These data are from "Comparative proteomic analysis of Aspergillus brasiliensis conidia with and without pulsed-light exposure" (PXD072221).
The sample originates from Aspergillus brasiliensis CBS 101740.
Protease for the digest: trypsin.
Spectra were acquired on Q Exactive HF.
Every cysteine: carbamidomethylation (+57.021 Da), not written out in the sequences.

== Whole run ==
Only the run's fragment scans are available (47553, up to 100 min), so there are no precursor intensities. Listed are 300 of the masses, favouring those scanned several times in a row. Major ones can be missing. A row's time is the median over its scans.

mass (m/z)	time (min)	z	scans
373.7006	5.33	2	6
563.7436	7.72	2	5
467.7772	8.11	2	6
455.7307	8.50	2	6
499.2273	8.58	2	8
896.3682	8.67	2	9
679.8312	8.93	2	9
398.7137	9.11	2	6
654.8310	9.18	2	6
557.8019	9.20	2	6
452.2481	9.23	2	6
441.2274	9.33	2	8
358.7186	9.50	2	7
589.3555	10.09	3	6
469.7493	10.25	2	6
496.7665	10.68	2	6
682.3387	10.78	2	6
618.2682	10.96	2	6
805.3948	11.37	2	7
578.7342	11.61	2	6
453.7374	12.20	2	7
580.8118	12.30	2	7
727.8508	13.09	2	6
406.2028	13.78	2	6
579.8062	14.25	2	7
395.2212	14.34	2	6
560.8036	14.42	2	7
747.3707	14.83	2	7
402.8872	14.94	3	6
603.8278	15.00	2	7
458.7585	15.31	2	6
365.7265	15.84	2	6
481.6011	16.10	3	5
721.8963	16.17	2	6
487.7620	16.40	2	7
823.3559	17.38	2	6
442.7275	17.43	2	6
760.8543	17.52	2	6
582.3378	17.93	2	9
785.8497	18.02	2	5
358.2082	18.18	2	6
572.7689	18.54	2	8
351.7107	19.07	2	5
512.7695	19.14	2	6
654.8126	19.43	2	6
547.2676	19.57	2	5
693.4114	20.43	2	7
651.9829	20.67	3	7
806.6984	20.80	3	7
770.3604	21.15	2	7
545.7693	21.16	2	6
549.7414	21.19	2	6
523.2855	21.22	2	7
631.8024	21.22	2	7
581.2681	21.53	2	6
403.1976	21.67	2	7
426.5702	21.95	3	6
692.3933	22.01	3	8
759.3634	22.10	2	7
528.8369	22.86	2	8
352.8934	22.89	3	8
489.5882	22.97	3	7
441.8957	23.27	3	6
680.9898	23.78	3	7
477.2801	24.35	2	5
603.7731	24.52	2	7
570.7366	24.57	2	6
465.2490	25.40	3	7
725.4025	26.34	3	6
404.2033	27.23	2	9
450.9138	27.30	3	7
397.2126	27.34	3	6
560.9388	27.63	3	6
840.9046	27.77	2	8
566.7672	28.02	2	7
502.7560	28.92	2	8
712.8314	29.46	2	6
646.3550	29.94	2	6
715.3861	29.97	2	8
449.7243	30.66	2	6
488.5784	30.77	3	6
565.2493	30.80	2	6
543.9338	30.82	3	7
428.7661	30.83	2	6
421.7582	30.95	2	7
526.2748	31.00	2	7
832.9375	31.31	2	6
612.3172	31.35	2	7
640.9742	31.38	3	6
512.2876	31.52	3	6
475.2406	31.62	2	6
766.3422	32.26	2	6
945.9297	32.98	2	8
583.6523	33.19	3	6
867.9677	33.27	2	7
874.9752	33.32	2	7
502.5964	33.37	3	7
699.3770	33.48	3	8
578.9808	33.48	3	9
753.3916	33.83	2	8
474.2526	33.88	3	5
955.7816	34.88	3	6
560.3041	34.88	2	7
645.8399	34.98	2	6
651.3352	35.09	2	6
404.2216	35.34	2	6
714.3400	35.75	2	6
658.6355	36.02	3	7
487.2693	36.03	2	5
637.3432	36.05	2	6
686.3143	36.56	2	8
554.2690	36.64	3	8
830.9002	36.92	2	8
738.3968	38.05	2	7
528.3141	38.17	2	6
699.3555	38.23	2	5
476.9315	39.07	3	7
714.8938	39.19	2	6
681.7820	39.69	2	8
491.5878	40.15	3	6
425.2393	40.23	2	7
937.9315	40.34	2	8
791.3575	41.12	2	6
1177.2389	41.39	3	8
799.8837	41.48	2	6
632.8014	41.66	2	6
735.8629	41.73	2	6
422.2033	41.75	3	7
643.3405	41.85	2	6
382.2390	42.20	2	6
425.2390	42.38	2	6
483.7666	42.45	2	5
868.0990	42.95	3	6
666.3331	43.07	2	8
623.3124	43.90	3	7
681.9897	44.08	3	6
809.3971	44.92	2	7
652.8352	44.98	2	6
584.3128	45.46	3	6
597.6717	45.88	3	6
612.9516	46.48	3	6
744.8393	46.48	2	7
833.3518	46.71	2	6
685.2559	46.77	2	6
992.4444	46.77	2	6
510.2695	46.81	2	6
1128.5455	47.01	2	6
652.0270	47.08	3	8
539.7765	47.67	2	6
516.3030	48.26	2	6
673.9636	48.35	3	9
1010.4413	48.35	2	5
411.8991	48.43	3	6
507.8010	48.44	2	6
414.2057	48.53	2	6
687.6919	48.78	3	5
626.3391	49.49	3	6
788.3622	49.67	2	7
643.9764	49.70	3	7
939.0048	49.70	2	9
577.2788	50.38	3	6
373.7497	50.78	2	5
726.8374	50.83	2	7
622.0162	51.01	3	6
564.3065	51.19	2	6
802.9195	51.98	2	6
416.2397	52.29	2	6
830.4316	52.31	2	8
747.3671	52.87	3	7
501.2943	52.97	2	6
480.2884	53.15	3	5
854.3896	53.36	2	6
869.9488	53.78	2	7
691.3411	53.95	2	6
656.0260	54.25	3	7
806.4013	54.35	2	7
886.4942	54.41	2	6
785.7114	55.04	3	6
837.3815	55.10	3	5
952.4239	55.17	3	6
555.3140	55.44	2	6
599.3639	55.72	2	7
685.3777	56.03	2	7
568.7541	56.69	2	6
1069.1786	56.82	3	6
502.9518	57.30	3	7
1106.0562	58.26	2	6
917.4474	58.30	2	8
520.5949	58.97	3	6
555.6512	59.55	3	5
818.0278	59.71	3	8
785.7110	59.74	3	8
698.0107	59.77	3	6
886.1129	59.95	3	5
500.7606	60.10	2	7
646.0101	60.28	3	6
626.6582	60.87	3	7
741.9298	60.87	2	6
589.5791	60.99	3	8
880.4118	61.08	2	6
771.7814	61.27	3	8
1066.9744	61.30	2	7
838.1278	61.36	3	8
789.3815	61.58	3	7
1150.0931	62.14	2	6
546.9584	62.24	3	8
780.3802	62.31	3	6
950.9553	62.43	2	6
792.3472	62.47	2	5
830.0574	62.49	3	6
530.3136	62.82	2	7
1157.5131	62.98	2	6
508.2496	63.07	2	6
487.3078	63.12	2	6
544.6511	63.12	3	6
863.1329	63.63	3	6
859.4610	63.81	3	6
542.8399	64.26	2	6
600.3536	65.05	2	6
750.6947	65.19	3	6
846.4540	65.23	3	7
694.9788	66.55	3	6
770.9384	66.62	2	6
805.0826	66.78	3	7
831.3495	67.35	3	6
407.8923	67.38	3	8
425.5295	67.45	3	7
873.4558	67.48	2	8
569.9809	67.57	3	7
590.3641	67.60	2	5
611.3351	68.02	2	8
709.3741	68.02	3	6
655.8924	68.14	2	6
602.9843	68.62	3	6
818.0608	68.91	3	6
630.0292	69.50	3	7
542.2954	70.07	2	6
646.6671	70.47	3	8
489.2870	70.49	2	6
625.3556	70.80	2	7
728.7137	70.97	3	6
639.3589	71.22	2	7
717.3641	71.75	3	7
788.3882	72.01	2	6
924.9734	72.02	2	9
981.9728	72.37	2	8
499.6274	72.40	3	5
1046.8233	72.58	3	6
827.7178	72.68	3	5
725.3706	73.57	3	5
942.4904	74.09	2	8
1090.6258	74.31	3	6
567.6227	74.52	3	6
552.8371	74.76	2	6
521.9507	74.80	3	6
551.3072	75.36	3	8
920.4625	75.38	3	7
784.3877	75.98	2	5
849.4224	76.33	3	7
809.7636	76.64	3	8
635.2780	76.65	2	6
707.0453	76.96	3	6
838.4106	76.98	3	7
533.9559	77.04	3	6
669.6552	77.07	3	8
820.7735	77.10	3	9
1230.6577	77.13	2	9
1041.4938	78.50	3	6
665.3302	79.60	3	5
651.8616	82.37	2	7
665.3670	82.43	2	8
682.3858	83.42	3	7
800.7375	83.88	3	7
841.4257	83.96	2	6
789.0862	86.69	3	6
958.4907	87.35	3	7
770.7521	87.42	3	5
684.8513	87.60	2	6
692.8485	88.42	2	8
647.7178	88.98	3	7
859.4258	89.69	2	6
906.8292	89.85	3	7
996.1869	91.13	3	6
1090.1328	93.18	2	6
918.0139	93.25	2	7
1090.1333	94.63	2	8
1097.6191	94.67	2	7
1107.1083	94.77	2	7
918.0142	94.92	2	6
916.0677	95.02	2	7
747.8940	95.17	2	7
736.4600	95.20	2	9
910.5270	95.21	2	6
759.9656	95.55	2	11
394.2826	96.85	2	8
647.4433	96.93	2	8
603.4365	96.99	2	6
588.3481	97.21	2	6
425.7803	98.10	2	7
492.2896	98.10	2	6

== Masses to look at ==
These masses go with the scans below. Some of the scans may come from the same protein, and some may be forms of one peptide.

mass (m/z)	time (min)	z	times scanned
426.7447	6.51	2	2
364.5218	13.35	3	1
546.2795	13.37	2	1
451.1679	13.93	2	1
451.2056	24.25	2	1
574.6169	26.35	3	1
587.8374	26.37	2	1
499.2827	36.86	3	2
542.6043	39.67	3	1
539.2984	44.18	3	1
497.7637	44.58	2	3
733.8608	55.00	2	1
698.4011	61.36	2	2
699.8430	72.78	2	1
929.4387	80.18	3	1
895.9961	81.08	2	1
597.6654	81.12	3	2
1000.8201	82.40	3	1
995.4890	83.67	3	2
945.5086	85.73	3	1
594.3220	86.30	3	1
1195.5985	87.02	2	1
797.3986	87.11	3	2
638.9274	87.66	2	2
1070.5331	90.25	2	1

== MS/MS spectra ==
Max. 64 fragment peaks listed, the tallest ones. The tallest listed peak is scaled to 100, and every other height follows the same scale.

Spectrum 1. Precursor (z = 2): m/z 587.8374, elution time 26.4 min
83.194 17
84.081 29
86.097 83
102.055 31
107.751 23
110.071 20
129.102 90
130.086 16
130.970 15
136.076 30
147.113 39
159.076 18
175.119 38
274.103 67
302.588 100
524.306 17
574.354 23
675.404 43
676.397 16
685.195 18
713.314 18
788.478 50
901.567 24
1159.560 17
Marked peaks: y1 (147.11), y5 (574.35), y6 (675.40), y7 (788.48), y8 (901.57), b3 (274.10), y1-18 (129.10), y1-17 (130.09), internal TG (159.08), imm. K-17 (84.08), imm. L/I (86.10), imm. E (102.06)
Putative peptide: SGELLTGELKK (0.99)

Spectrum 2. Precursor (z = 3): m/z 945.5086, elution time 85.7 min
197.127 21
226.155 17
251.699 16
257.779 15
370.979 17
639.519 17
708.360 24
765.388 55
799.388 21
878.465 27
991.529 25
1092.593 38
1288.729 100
Marked peaks: y6 (708.36), y7 (765.39), y8 (878.47), y10 (1092.59), internal PV (197.13)
Putative peptide: GTGKWTAINALDLGM(+15.99)PVTLIGEAVFSR with an M+1 precursor (0.45); alternatively GTGKW(+15.99)TAINALDLGMPVTLIGEAVFSR with an M+1 precursor (0.10)

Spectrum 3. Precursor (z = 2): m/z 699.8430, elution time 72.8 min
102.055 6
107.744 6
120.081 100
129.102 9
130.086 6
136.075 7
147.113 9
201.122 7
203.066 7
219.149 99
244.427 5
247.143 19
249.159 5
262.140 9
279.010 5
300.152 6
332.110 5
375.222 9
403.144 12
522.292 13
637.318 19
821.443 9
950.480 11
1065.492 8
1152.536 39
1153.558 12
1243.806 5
Marked peaks: y1 (147.11), y2 (262.14), y3 (375.22), y4 (522.29), y5 (637.32), y7 (821.44), y8 (950.48), y9 (1065.49), y10 (1152.54), b2 (247.14), y1-18 (129.10), y1-17 (130.09), a2 (219.15), internal SD (203.07), internal AID (300.15), internal SDE (332.11), internal SDEA (403.14), imm. E (102.06), imm. F (120.08)
Putative peptide: FVSDEAIDFLDK (0.99)

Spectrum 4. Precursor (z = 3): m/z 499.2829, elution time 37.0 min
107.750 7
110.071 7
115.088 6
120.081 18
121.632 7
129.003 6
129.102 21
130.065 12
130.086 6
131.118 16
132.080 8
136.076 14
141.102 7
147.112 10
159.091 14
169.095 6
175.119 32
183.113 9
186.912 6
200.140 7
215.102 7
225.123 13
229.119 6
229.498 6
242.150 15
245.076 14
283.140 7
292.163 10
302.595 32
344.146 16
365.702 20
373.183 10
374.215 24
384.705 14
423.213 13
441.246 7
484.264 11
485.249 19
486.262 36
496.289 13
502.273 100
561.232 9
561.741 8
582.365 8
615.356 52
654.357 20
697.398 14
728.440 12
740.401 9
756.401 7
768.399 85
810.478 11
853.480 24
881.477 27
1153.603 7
Marked peaks: y1 (175.12), y3 (374.22), y4 (502.27), y5 (615.36), y6 (728.44), b3 (373.18), b4 (486.26), b5^2 (292.16), b6 (654.36), b7 (768.40), b7^2 (384.71), b8 (881.48), b8^2 (441.25), y4-18 (484.26), y4-17 (485.25), a7 (740.40), internal PA-28 (141.10), internal PA (169.10), internal DL (229.12), internal LQ (242.15), internal PAN (283.14)
Putative peptide: TRDLPANLLQAQR (0.99)

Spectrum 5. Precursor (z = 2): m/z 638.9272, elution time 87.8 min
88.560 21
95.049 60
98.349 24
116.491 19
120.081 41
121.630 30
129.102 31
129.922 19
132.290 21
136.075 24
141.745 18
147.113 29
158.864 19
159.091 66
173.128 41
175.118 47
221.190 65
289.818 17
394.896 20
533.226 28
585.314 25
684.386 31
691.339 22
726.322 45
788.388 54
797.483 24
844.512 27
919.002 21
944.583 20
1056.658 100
Marked peaks: no ion series assigned
Putative peptide: no peptide assigned

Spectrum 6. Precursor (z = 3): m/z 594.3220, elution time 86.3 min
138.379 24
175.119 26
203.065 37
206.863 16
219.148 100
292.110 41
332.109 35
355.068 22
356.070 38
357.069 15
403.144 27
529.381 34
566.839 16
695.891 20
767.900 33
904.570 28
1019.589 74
Marked peaks: y1 (175.12), y4 (529.38), y8 (1019.59), y9^2 (566.84), a2 (219.15), internal SD (203.07), internal SDE (332.11), internal SDEA (403.14)
Putative peptide: FVSDEAIDFLDKLLR (0.90)

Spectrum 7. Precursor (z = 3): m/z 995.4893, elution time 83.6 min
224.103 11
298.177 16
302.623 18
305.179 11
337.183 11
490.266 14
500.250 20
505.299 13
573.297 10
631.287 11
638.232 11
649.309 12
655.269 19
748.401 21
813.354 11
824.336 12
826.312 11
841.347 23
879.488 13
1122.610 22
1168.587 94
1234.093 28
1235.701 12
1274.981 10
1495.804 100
Marked peaks: y3 (305.18), y5 (505.30), y8 (879.49), y10 (1122.61), y11 (1235.70), y13 (1495.80), y13^2 (748.40), y21^2 (1168.59), y22^2 (1234.09), b6 (649.31), b5-18 (500.25), b6-18 (631.29), internal PSL (298.18), internal KDVF (490.27)
Putative peptide: YGPSLMPGGNEEAWPYIKDVFQSISAK (0.90)

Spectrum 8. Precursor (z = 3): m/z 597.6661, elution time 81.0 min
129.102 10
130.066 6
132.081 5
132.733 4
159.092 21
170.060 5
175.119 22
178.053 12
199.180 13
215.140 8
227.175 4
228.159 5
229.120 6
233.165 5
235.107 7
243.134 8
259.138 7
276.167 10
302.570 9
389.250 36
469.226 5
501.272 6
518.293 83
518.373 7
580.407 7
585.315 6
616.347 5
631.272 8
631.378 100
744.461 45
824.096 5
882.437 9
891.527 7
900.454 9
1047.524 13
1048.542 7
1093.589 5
Marked peaks: y1 (175.12), y2 (276.17), y3 (389.25), y4 (518.29), y5 (631.38), y6 (744.46), y7 (891.53), y9 (1093.59), b5 (585.32), b8 (900.45), b9 (1047.52), y2-17 (259.14), y4-17 (501.27), b8-18 (882.44), internal LI-28 (199.18), internal IT (215.14), internal LI (227.18), internal LD (229.12), internal SF (235.11), internal IE (243.13), imm. W (159.09)
Putative peptide: WNKGVLDSFLIEITR (0.99)

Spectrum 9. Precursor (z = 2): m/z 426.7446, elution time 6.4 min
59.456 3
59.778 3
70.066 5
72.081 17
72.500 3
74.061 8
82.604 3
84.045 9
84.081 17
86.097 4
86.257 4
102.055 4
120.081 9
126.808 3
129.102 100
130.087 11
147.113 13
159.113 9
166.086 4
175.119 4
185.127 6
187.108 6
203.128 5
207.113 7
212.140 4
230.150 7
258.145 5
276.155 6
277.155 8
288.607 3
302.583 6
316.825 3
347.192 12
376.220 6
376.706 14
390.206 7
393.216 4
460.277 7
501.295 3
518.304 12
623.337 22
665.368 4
Marked peaks: y1 (147.11), y2 (276.16), y3 (347.19), y4 (460.28), y5 (623.34), y6^2 (376.22), b2 (230.15), b3 (393.22), y1-18 (129.10), y1-17 (130.09), y2-18 (258.15), b2-18 (212.14), a1 (74.06), imm. E-18 (84.05), imm. K-17 (84.08), imm. L/I (86.10), imm. E (102.06)
Putative peptide: TKYLAEK (0.99)

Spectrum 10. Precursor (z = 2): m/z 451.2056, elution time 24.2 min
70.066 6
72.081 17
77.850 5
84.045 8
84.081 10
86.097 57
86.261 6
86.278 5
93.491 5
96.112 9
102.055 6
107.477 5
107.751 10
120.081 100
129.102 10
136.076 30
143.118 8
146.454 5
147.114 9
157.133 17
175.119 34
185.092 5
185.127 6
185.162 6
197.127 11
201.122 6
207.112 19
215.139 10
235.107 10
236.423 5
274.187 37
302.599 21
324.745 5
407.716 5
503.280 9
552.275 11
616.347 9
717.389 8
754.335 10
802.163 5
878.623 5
Marked peaks: y1 (175.12), y2 (274.19), y4 (552.28), y6 (754.34), b2 (235.11), a2 (207.11), imm. V (72.08), imm. F (120.08), imm. Y (136.08)
Putative peptide: FSDYDVR (0.98)

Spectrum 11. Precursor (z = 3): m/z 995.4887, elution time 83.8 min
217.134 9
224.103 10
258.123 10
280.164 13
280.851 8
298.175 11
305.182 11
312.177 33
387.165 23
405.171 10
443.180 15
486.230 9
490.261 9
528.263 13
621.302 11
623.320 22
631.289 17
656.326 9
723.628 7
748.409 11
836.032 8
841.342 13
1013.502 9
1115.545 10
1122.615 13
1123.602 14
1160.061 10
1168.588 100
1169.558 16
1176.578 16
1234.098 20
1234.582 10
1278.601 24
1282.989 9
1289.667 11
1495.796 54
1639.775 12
The same precursor as scan 7 and at about the same time. Recurring here: scan 7's y3, y10, y13, y13^2, y21^2 and y22^2.
Marked peaks: y3 (305.18), y10 (1122.62), y13 (1495.80), y13^2 (748.41), y21^2 (1168.59), y22^2 (1234.10), b4 (405.17), y21-17^2 (1160.06), b4-18 (387.17), b6-18 (631.29), internal AW (258.12), internal PSL-18 (280.16), internal PSL (298.18), internal KDVF (490.26)
Putative peptide: YGPSLMPGGNEEAWPYIKDVFQSISAK (0.60)

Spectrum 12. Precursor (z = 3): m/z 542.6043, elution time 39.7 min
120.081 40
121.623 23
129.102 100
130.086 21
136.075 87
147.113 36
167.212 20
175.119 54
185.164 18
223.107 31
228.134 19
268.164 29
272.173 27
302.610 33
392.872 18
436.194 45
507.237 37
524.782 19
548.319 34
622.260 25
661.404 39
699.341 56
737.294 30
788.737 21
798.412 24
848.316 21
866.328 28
Marked peaks: y1 (175.12), y3 (436.19), y4 (507.24), y5 (622.26), y6 (737.29), y7 (866.33), b5 (548.32), b6 (661.40), y7-18 (848.32)
Putative peptide: SPHILLVEDDATCR (0.99)

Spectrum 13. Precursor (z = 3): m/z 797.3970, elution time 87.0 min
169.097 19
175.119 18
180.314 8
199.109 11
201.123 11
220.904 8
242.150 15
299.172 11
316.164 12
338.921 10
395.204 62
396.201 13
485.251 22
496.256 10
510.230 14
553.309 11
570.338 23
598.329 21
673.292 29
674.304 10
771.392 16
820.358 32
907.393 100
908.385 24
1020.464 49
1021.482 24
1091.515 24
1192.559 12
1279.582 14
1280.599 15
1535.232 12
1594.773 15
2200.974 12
Marked peaks: y1 (175.12), y3 (395.20), y4 (510.23), y5 (673.29), y6 (820.36), y7 (907.39), y8 (1020.46), y9 (1091.52), y10 (1192.56), y11 (1279.58), y14 (1594.77), b3 (242.15), b5 (485.25), b6 (598.33), a6 (570.34), internal PA (169.10), internal PT (199.11), internal LS (201.12), internal PAF (316.16)
Putative peptide: GALWGIPTPAFSTALSFYDGYR (0.99)

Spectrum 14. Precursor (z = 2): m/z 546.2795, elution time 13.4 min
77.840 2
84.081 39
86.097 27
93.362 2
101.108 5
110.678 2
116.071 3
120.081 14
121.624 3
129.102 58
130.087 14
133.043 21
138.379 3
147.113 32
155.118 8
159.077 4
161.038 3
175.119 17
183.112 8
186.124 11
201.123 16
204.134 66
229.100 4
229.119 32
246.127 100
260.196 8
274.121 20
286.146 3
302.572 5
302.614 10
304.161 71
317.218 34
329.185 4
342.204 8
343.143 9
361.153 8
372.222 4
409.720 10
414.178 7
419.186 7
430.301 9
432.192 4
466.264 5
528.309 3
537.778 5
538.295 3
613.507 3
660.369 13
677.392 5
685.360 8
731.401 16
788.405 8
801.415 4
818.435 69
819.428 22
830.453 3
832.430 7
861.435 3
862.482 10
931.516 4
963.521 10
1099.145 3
Marked peaks: y1 (175.12), y2 (304.16), y3 (419.19), y5 (660.37), y6 (731.40), y7 (818.44), y7^2 (409.72), y8 (931.52), y8^2 (466.26), b2 (274.12), b3 (361.15), b4 (432.19), b7 (788.41), y2-18 (286.15), y7-17 (801.42), b3-18 (343.14), b4-18 (414.18), a1 (133.04), a2 (246.13), internal SA (159.08), internal LS-18 (183.11), internal LS (201.12), imm. K-17 (84.08), imm. L/I (86.10), imm. K (101.11)
Putative peptide: CLSALKDER (0.99)

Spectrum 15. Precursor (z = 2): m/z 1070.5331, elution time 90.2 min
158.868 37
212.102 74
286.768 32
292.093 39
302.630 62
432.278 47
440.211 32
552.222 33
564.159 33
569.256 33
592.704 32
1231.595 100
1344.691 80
Marked peaks: y4 (432.28), y10 (1231.60), y11 (1344.69), b2 (212.10), b4 (440.21), b5 (569.26), b5-17 (552.22)
Putative peptide: NPDLENLLFDEFFNTAIK (0.90)

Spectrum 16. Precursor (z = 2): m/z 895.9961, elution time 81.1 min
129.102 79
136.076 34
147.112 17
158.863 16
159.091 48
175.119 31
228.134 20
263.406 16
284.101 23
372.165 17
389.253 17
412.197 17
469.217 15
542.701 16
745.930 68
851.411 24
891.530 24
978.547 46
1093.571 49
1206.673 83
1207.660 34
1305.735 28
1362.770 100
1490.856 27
The same neutral mass as scan 8, at another charge and at about the same time. Recurring here: scan 8's y1, y3, y7 and y9.
Marked peaks: y1 (175.12), y3 (389.25), y7 (891.53), y8 (978.55), y9 (1093.57), y10 (1206.67), y11 (1305.74), y12 (1362.77), y13 (1490.86), y13^2 (745.93), b2-17 (284.10), b3-17 (412.20), b4-17 (469.22), imm. W (159.09)
Putative peptide: WNKGVLDSFLIEITR (0.99)

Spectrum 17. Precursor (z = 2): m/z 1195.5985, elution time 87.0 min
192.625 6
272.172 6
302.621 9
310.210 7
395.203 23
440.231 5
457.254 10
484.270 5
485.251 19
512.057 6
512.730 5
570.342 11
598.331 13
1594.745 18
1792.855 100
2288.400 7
The same neutral mass as scan 13, at another charge and at about the same time. Shared peaks include scan 13's b5, b6, y3 and y14.
Marked peaks: y3 (395.20), y14 (1594.75), y16 (1792.86), b5 (485.25), b6 (598.33), a5 (457.25), a6 (570.34)
Putative peptide: GALWGIPTPAFSTALSFYDGYR (0.60)

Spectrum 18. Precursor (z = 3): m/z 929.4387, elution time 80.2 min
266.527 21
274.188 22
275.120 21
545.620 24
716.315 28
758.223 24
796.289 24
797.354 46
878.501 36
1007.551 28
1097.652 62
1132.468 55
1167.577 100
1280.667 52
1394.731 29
Marked peaks: y7 (878.50), y8 (1007.55), y9 (1167.58), y10 (1280.67), b7 (797.35), b10 (1132.47)
Putative peptide: M(+15.99)VHNGIEYGDMQ(+0.98)LICEAYDILKR with an M+1 precursor (0.55); alternatively M(+15.99)VHNGIEYGDMQLICEAYDILKR with an M+2 precursor (0.30)

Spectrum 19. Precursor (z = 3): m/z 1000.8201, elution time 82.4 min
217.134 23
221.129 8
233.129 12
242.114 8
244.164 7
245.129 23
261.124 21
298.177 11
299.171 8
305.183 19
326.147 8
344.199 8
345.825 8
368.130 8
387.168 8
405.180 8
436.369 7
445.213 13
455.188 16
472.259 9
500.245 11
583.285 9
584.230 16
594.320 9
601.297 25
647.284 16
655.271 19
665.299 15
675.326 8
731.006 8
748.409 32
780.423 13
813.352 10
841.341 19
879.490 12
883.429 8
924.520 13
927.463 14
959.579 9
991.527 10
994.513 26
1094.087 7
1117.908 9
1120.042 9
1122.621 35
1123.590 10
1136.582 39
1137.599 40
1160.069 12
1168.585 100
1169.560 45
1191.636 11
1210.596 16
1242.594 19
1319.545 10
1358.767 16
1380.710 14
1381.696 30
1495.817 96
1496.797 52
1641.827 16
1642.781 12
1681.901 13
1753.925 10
Relative to scan 7, this peptide measures about 15.99 Da heavier. Shared peaks include that scan's y3, y8, y10, y13, y13^2 and y21^2. Moved by the same mass: that scan's b6 to 665.30.
Marked peaks: y3 (305.18), y7 (780.42), y8 (879.49), y9 (994.51), y10 (1122.62), y13 (1495.82), y13^2 (748.41), y14 (1681.90), y20^2 (1120.04), y21^2 (1168.59), y25^3 (927.46), b4 (405.18), b6 (665.30), b13 (1319.55), y21-17^2 (1160.07), y25-18^2 (1381.70), b4-18 (387.17), b5-18 (500.25), b6-64 (601.30), b6-18 (647.28), internal PY-28 (233.13), internal GPS (242.11), internal PY (261.12), internal PSL (298.18), internal PGGN (326.15), internal PSLM(+15.99) (445.21), internal PGGNE (455.19), internal PGGNEE (584.23)
Putative peptide: YGPSLM(+15.99)PGGNEEAWPYIKDVFQSISAK (0.90)

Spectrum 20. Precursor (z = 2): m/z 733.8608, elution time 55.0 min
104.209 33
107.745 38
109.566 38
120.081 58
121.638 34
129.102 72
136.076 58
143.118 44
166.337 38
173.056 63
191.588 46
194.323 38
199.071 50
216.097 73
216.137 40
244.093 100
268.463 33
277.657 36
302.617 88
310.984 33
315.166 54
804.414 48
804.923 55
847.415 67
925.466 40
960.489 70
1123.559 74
Marked peaks: no ion series assigned
Putative peptide: none found

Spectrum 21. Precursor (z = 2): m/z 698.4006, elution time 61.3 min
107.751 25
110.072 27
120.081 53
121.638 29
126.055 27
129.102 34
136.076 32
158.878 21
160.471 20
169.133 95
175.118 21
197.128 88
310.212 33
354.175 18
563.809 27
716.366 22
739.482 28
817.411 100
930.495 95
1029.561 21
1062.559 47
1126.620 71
Marked peaks: y1 (175.12), y6 (716.37), y7 (817.41), y8 (930.50), y9 (1029.56), y10 (1126.62), y10^2 (563.81), internal PVI (310.21)
Putative peptide: LGVPVITLDQQGR (0.99)

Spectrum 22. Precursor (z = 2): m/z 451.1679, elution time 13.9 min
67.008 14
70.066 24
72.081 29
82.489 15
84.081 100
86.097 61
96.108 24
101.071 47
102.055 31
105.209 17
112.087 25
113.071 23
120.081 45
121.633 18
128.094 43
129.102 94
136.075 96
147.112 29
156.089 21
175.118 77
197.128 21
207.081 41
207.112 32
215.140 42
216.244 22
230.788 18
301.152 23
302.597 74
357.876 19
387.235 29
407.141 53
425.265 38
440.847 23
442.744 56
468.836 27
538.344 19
Marked peaks: no ion series assigned
Putative peptide: not identified

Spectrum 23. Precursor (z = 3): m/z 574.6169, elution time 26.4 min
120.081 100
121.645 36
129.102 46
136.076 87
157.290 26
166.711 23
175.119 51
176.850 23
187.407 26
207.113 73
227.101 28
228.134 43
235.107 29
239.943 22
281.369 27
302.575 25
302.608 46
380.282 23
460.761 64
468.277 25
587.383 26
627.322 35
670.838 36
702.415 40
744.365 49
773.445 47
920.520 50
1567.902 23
Marked peaks: y1 (175.12), y3 (468.28), y11^2 (627.32), y12^2 (670.84), y13^2 (744.37), b2 (235.11), a2 (207.11), internal QV (228.13), imm. F (120.08), imm. Y (136.08)
Putative peptide: YAFSGGQVSIEDHRR (0.90)

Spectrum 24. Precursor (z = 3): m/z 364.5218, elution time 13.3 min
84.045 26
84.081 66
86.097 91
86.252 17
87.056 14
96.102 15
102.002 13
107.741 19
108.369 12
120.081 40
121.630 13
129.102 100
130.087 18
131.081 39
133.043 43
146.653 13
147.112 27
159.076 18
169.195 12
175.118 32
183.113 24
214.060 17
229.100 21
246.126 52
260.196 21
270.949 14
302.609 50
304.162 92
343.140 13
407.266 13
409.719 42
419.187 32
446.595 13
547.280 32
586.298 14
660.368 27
Same neutral mass as scan 14, at another charge and at about the same time. Recurring here: scan 14's y1, y2, y3, y5 and y7^2.
Marked peaks: y1 (175.12), y2 (304.16), y3 (419.19), y4 (547.28), y5 (660.37), y7^2 (409.72), b3-18 (343.14), a1 (133.04), a2 (246.13), internal SA-28 (131.08), internal SA (159.08), imm. E-18 (84.05), imm. K-17 (84.08), imm. L/I (86.10)
Putative peptide: CLSALKDER (0.99)

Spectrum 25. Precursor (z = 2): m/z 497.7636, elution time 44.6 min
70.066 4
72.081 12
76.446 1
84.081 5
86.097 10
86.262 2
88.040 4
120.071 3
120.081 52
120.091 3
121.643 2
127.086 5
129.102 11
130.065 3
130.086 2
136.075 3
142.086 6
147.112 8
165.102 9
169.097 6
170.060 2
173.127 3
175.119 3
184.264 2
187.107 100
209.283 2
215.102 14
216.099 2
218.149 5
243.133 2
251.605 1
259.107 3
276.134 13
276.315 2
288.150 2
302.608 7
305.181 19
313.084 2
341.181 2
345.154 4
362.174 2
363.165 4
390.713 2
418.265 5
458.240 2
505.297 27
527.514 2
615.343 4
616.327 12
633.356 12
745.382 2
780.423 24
Marked peaks: y1 (147.11), y2 (218.15), y3 (305.18), y4 (418.27), y5 (505.30), y6 (633.36), y7 (780.42), y7^2 (390.71), b2 (215.10), b3 (362.17), y1-18 (129.10), y1-17 (130.09), y6-18 (615.34), y6-17 (616.33), a1 (88.04), a2 (187.11), internal QS (216.10), internal FQ (276.13), internal FQS-18 (345.15), internal FQS (363.17), imm. V (72.08), imm. K-17 (84.08), imm. L/I (86.10), imm. F (120.08)
Putative peptide: DVFQSISAK (0.99)

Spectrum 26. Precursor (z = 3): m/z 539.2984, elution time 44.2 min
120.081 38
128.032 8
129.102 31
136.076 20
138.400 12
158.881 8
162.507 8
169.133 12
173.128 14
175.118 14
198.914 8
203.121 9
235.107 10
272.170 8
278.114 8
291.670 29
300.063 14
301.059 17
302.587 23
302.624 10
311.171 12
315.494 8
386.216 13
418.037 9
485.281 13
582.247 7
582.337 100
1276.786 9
Marked peaks: y1 (175.12), y2 (272.17), y3 (386.22), y4 (485.28), y5 (582.34), y5^2 (291.67), b2 (278.11), internal PVN (311.17), imm. Y (136.08)
Putative peptide: NYKIESVSIPVNPR (0.90)

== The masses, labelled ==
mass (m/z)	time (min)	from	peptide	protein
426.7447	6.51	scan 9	TKYLAEK	6-phosphogluconate dehydrogenase, decarboxylating (A0A1L9V0W5)
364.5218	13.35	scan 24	CLSALKDER	6-phosphogluconate dehydrogenase, decarboxylating (A0A1L9V0W5)
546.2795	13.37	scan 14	CLSALKDER	6-phosphogluconate dehydrogenase, decarboxylating (A0A1L9V0W5)
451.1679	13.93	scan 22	unlabelled	-
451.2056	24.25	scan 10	FSDYDVR	Casein kinase II subunit alpha (A0A1L9UIW5)
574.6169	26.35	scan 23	YAFSGGQVSIEDHRR	Tryptophan--tRNA ligase, cytoplasmic (A0A1L9UCY0)
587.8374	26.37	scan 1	SGELLTGELKK	Tryptophan--tRNA ligase, cytoplasmic (A0A1L9UCY0)
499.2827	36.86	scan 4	TRDLPANLLQAQR	6-phosphogluconate dehydrogenase, decarboxylating (A0A1L9V0W5)
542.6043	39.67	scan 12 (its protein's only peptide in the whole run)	SPHILLVEDDATCR	Transcription factor (A0A1L9UNA6) (rests on one peptide)
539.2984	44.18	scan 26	NYKIESVSIPVNPR	RRM domain-containing protein (A0A1L9UAN2)
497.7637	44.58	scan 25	DVFQSISAK	6-phosphogluconate dehydrogenase, decarboxylating (A0A1L9V0W5)
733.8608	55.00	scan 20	unlabelled	-
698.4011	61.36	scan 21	LGVPVITLDQQGR	Pre-mRNA-splicing factor (A0A1L9UYQ1)
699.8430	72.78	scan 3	FVSDEAIDFLDK	Casein kinase II subunit alpha (A0A1L9UIW5)
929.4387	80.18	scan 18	M(+15.99)VHNGIEYGDMQ(+0.98)LICEAYDILKR with an M+1 precursor (uncertain)	6-phosphogluconate dehydrogenase, decarboxylating (A0A1L9V0W5)
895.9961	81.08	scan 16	WNKGVLDSFLIEITR	6-phosphogluconate dehydrogenase, decarboxylating (A0A1L9V0W5)
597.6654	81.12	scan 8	WNKGVLDSFLIEITR	6-phosphogluconate dehydrogenase, decarboxylating (A0A1L9V0W5)
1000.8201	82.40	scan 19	YGPSLM(+15.99)PGGNEEAWPYIKDVFQSISAK	6-phosphogluconate dehydrogenase, decarboxylating (A0A1L9V0W5)
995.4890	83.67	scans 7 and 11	YGPSLMPGGNEEAWPYIKDVFQSISAK	6-phosphogluconate dehydrogenase, decarboxylating (A0A1L9V0W5)
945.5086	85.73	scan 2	GTGKWTAINALDLGM(+15.99)PVTLIGEAVFSR with an M+1 precursor (only a guess)	6-phosphogluconate dehydrogenase, decarboxylating (A0A1L9V0W5), if the peptide is right
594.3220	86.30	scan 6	FVSDEAIDFLDKLLR	Casein kinase II subunit alpha (A0A1L9UIW5)
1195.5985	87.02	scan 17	GALWGIPTPAFSTALSFYDGYR (uncertain)	6-phosphogluconate dehydrogenase, decarboxylating (A0A1L9V0W5), if the peptide is right
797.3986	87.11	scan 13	GALWGIPTPAFSTALSFYDGYR	6-phosphogluconate dehydrogenase, decarboxylating (A0A1L9V0W5)
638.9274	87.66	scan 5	unlabelled	-
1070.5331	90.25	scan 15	NPDLENLLFDEFFNTAIK	6-phosphogluconate dehydrogenase, decarboxylating (A0A1L9V0W5)

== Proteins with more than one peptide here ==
- Scans 1 and 23: 2 peptides of Tryptophan--tRNA ligase, cytoplasmic (ASPBRDRAFT_130929, A0A1L9UCY0). These scans cover residues 319-333 and 366-376 of its 434 residues.
- Scans 3, 6 and 10: 3 peptides of Casein kinase II subunit alpha (ASPBRDRAFT_30035, A0A1L9UIW5). These scans cover residues 121-127 and 285-299 of its 335 residues.
- Scans 4, 7, 8, 9, 13, 14, 15, 16, 18, 19, 24 and 25: 9 peptides of 6-phosphogluconate dehydrogenase, decarboxylating (ASPBRDRAFT_70964, A0A1L9V0W5). These scans cover residues 133-139, 157-183, 204-226, 242-256, 308-316, 401-418 and 431-465 of its 508 residues. Scans 2, 11 and 17 may belong here too.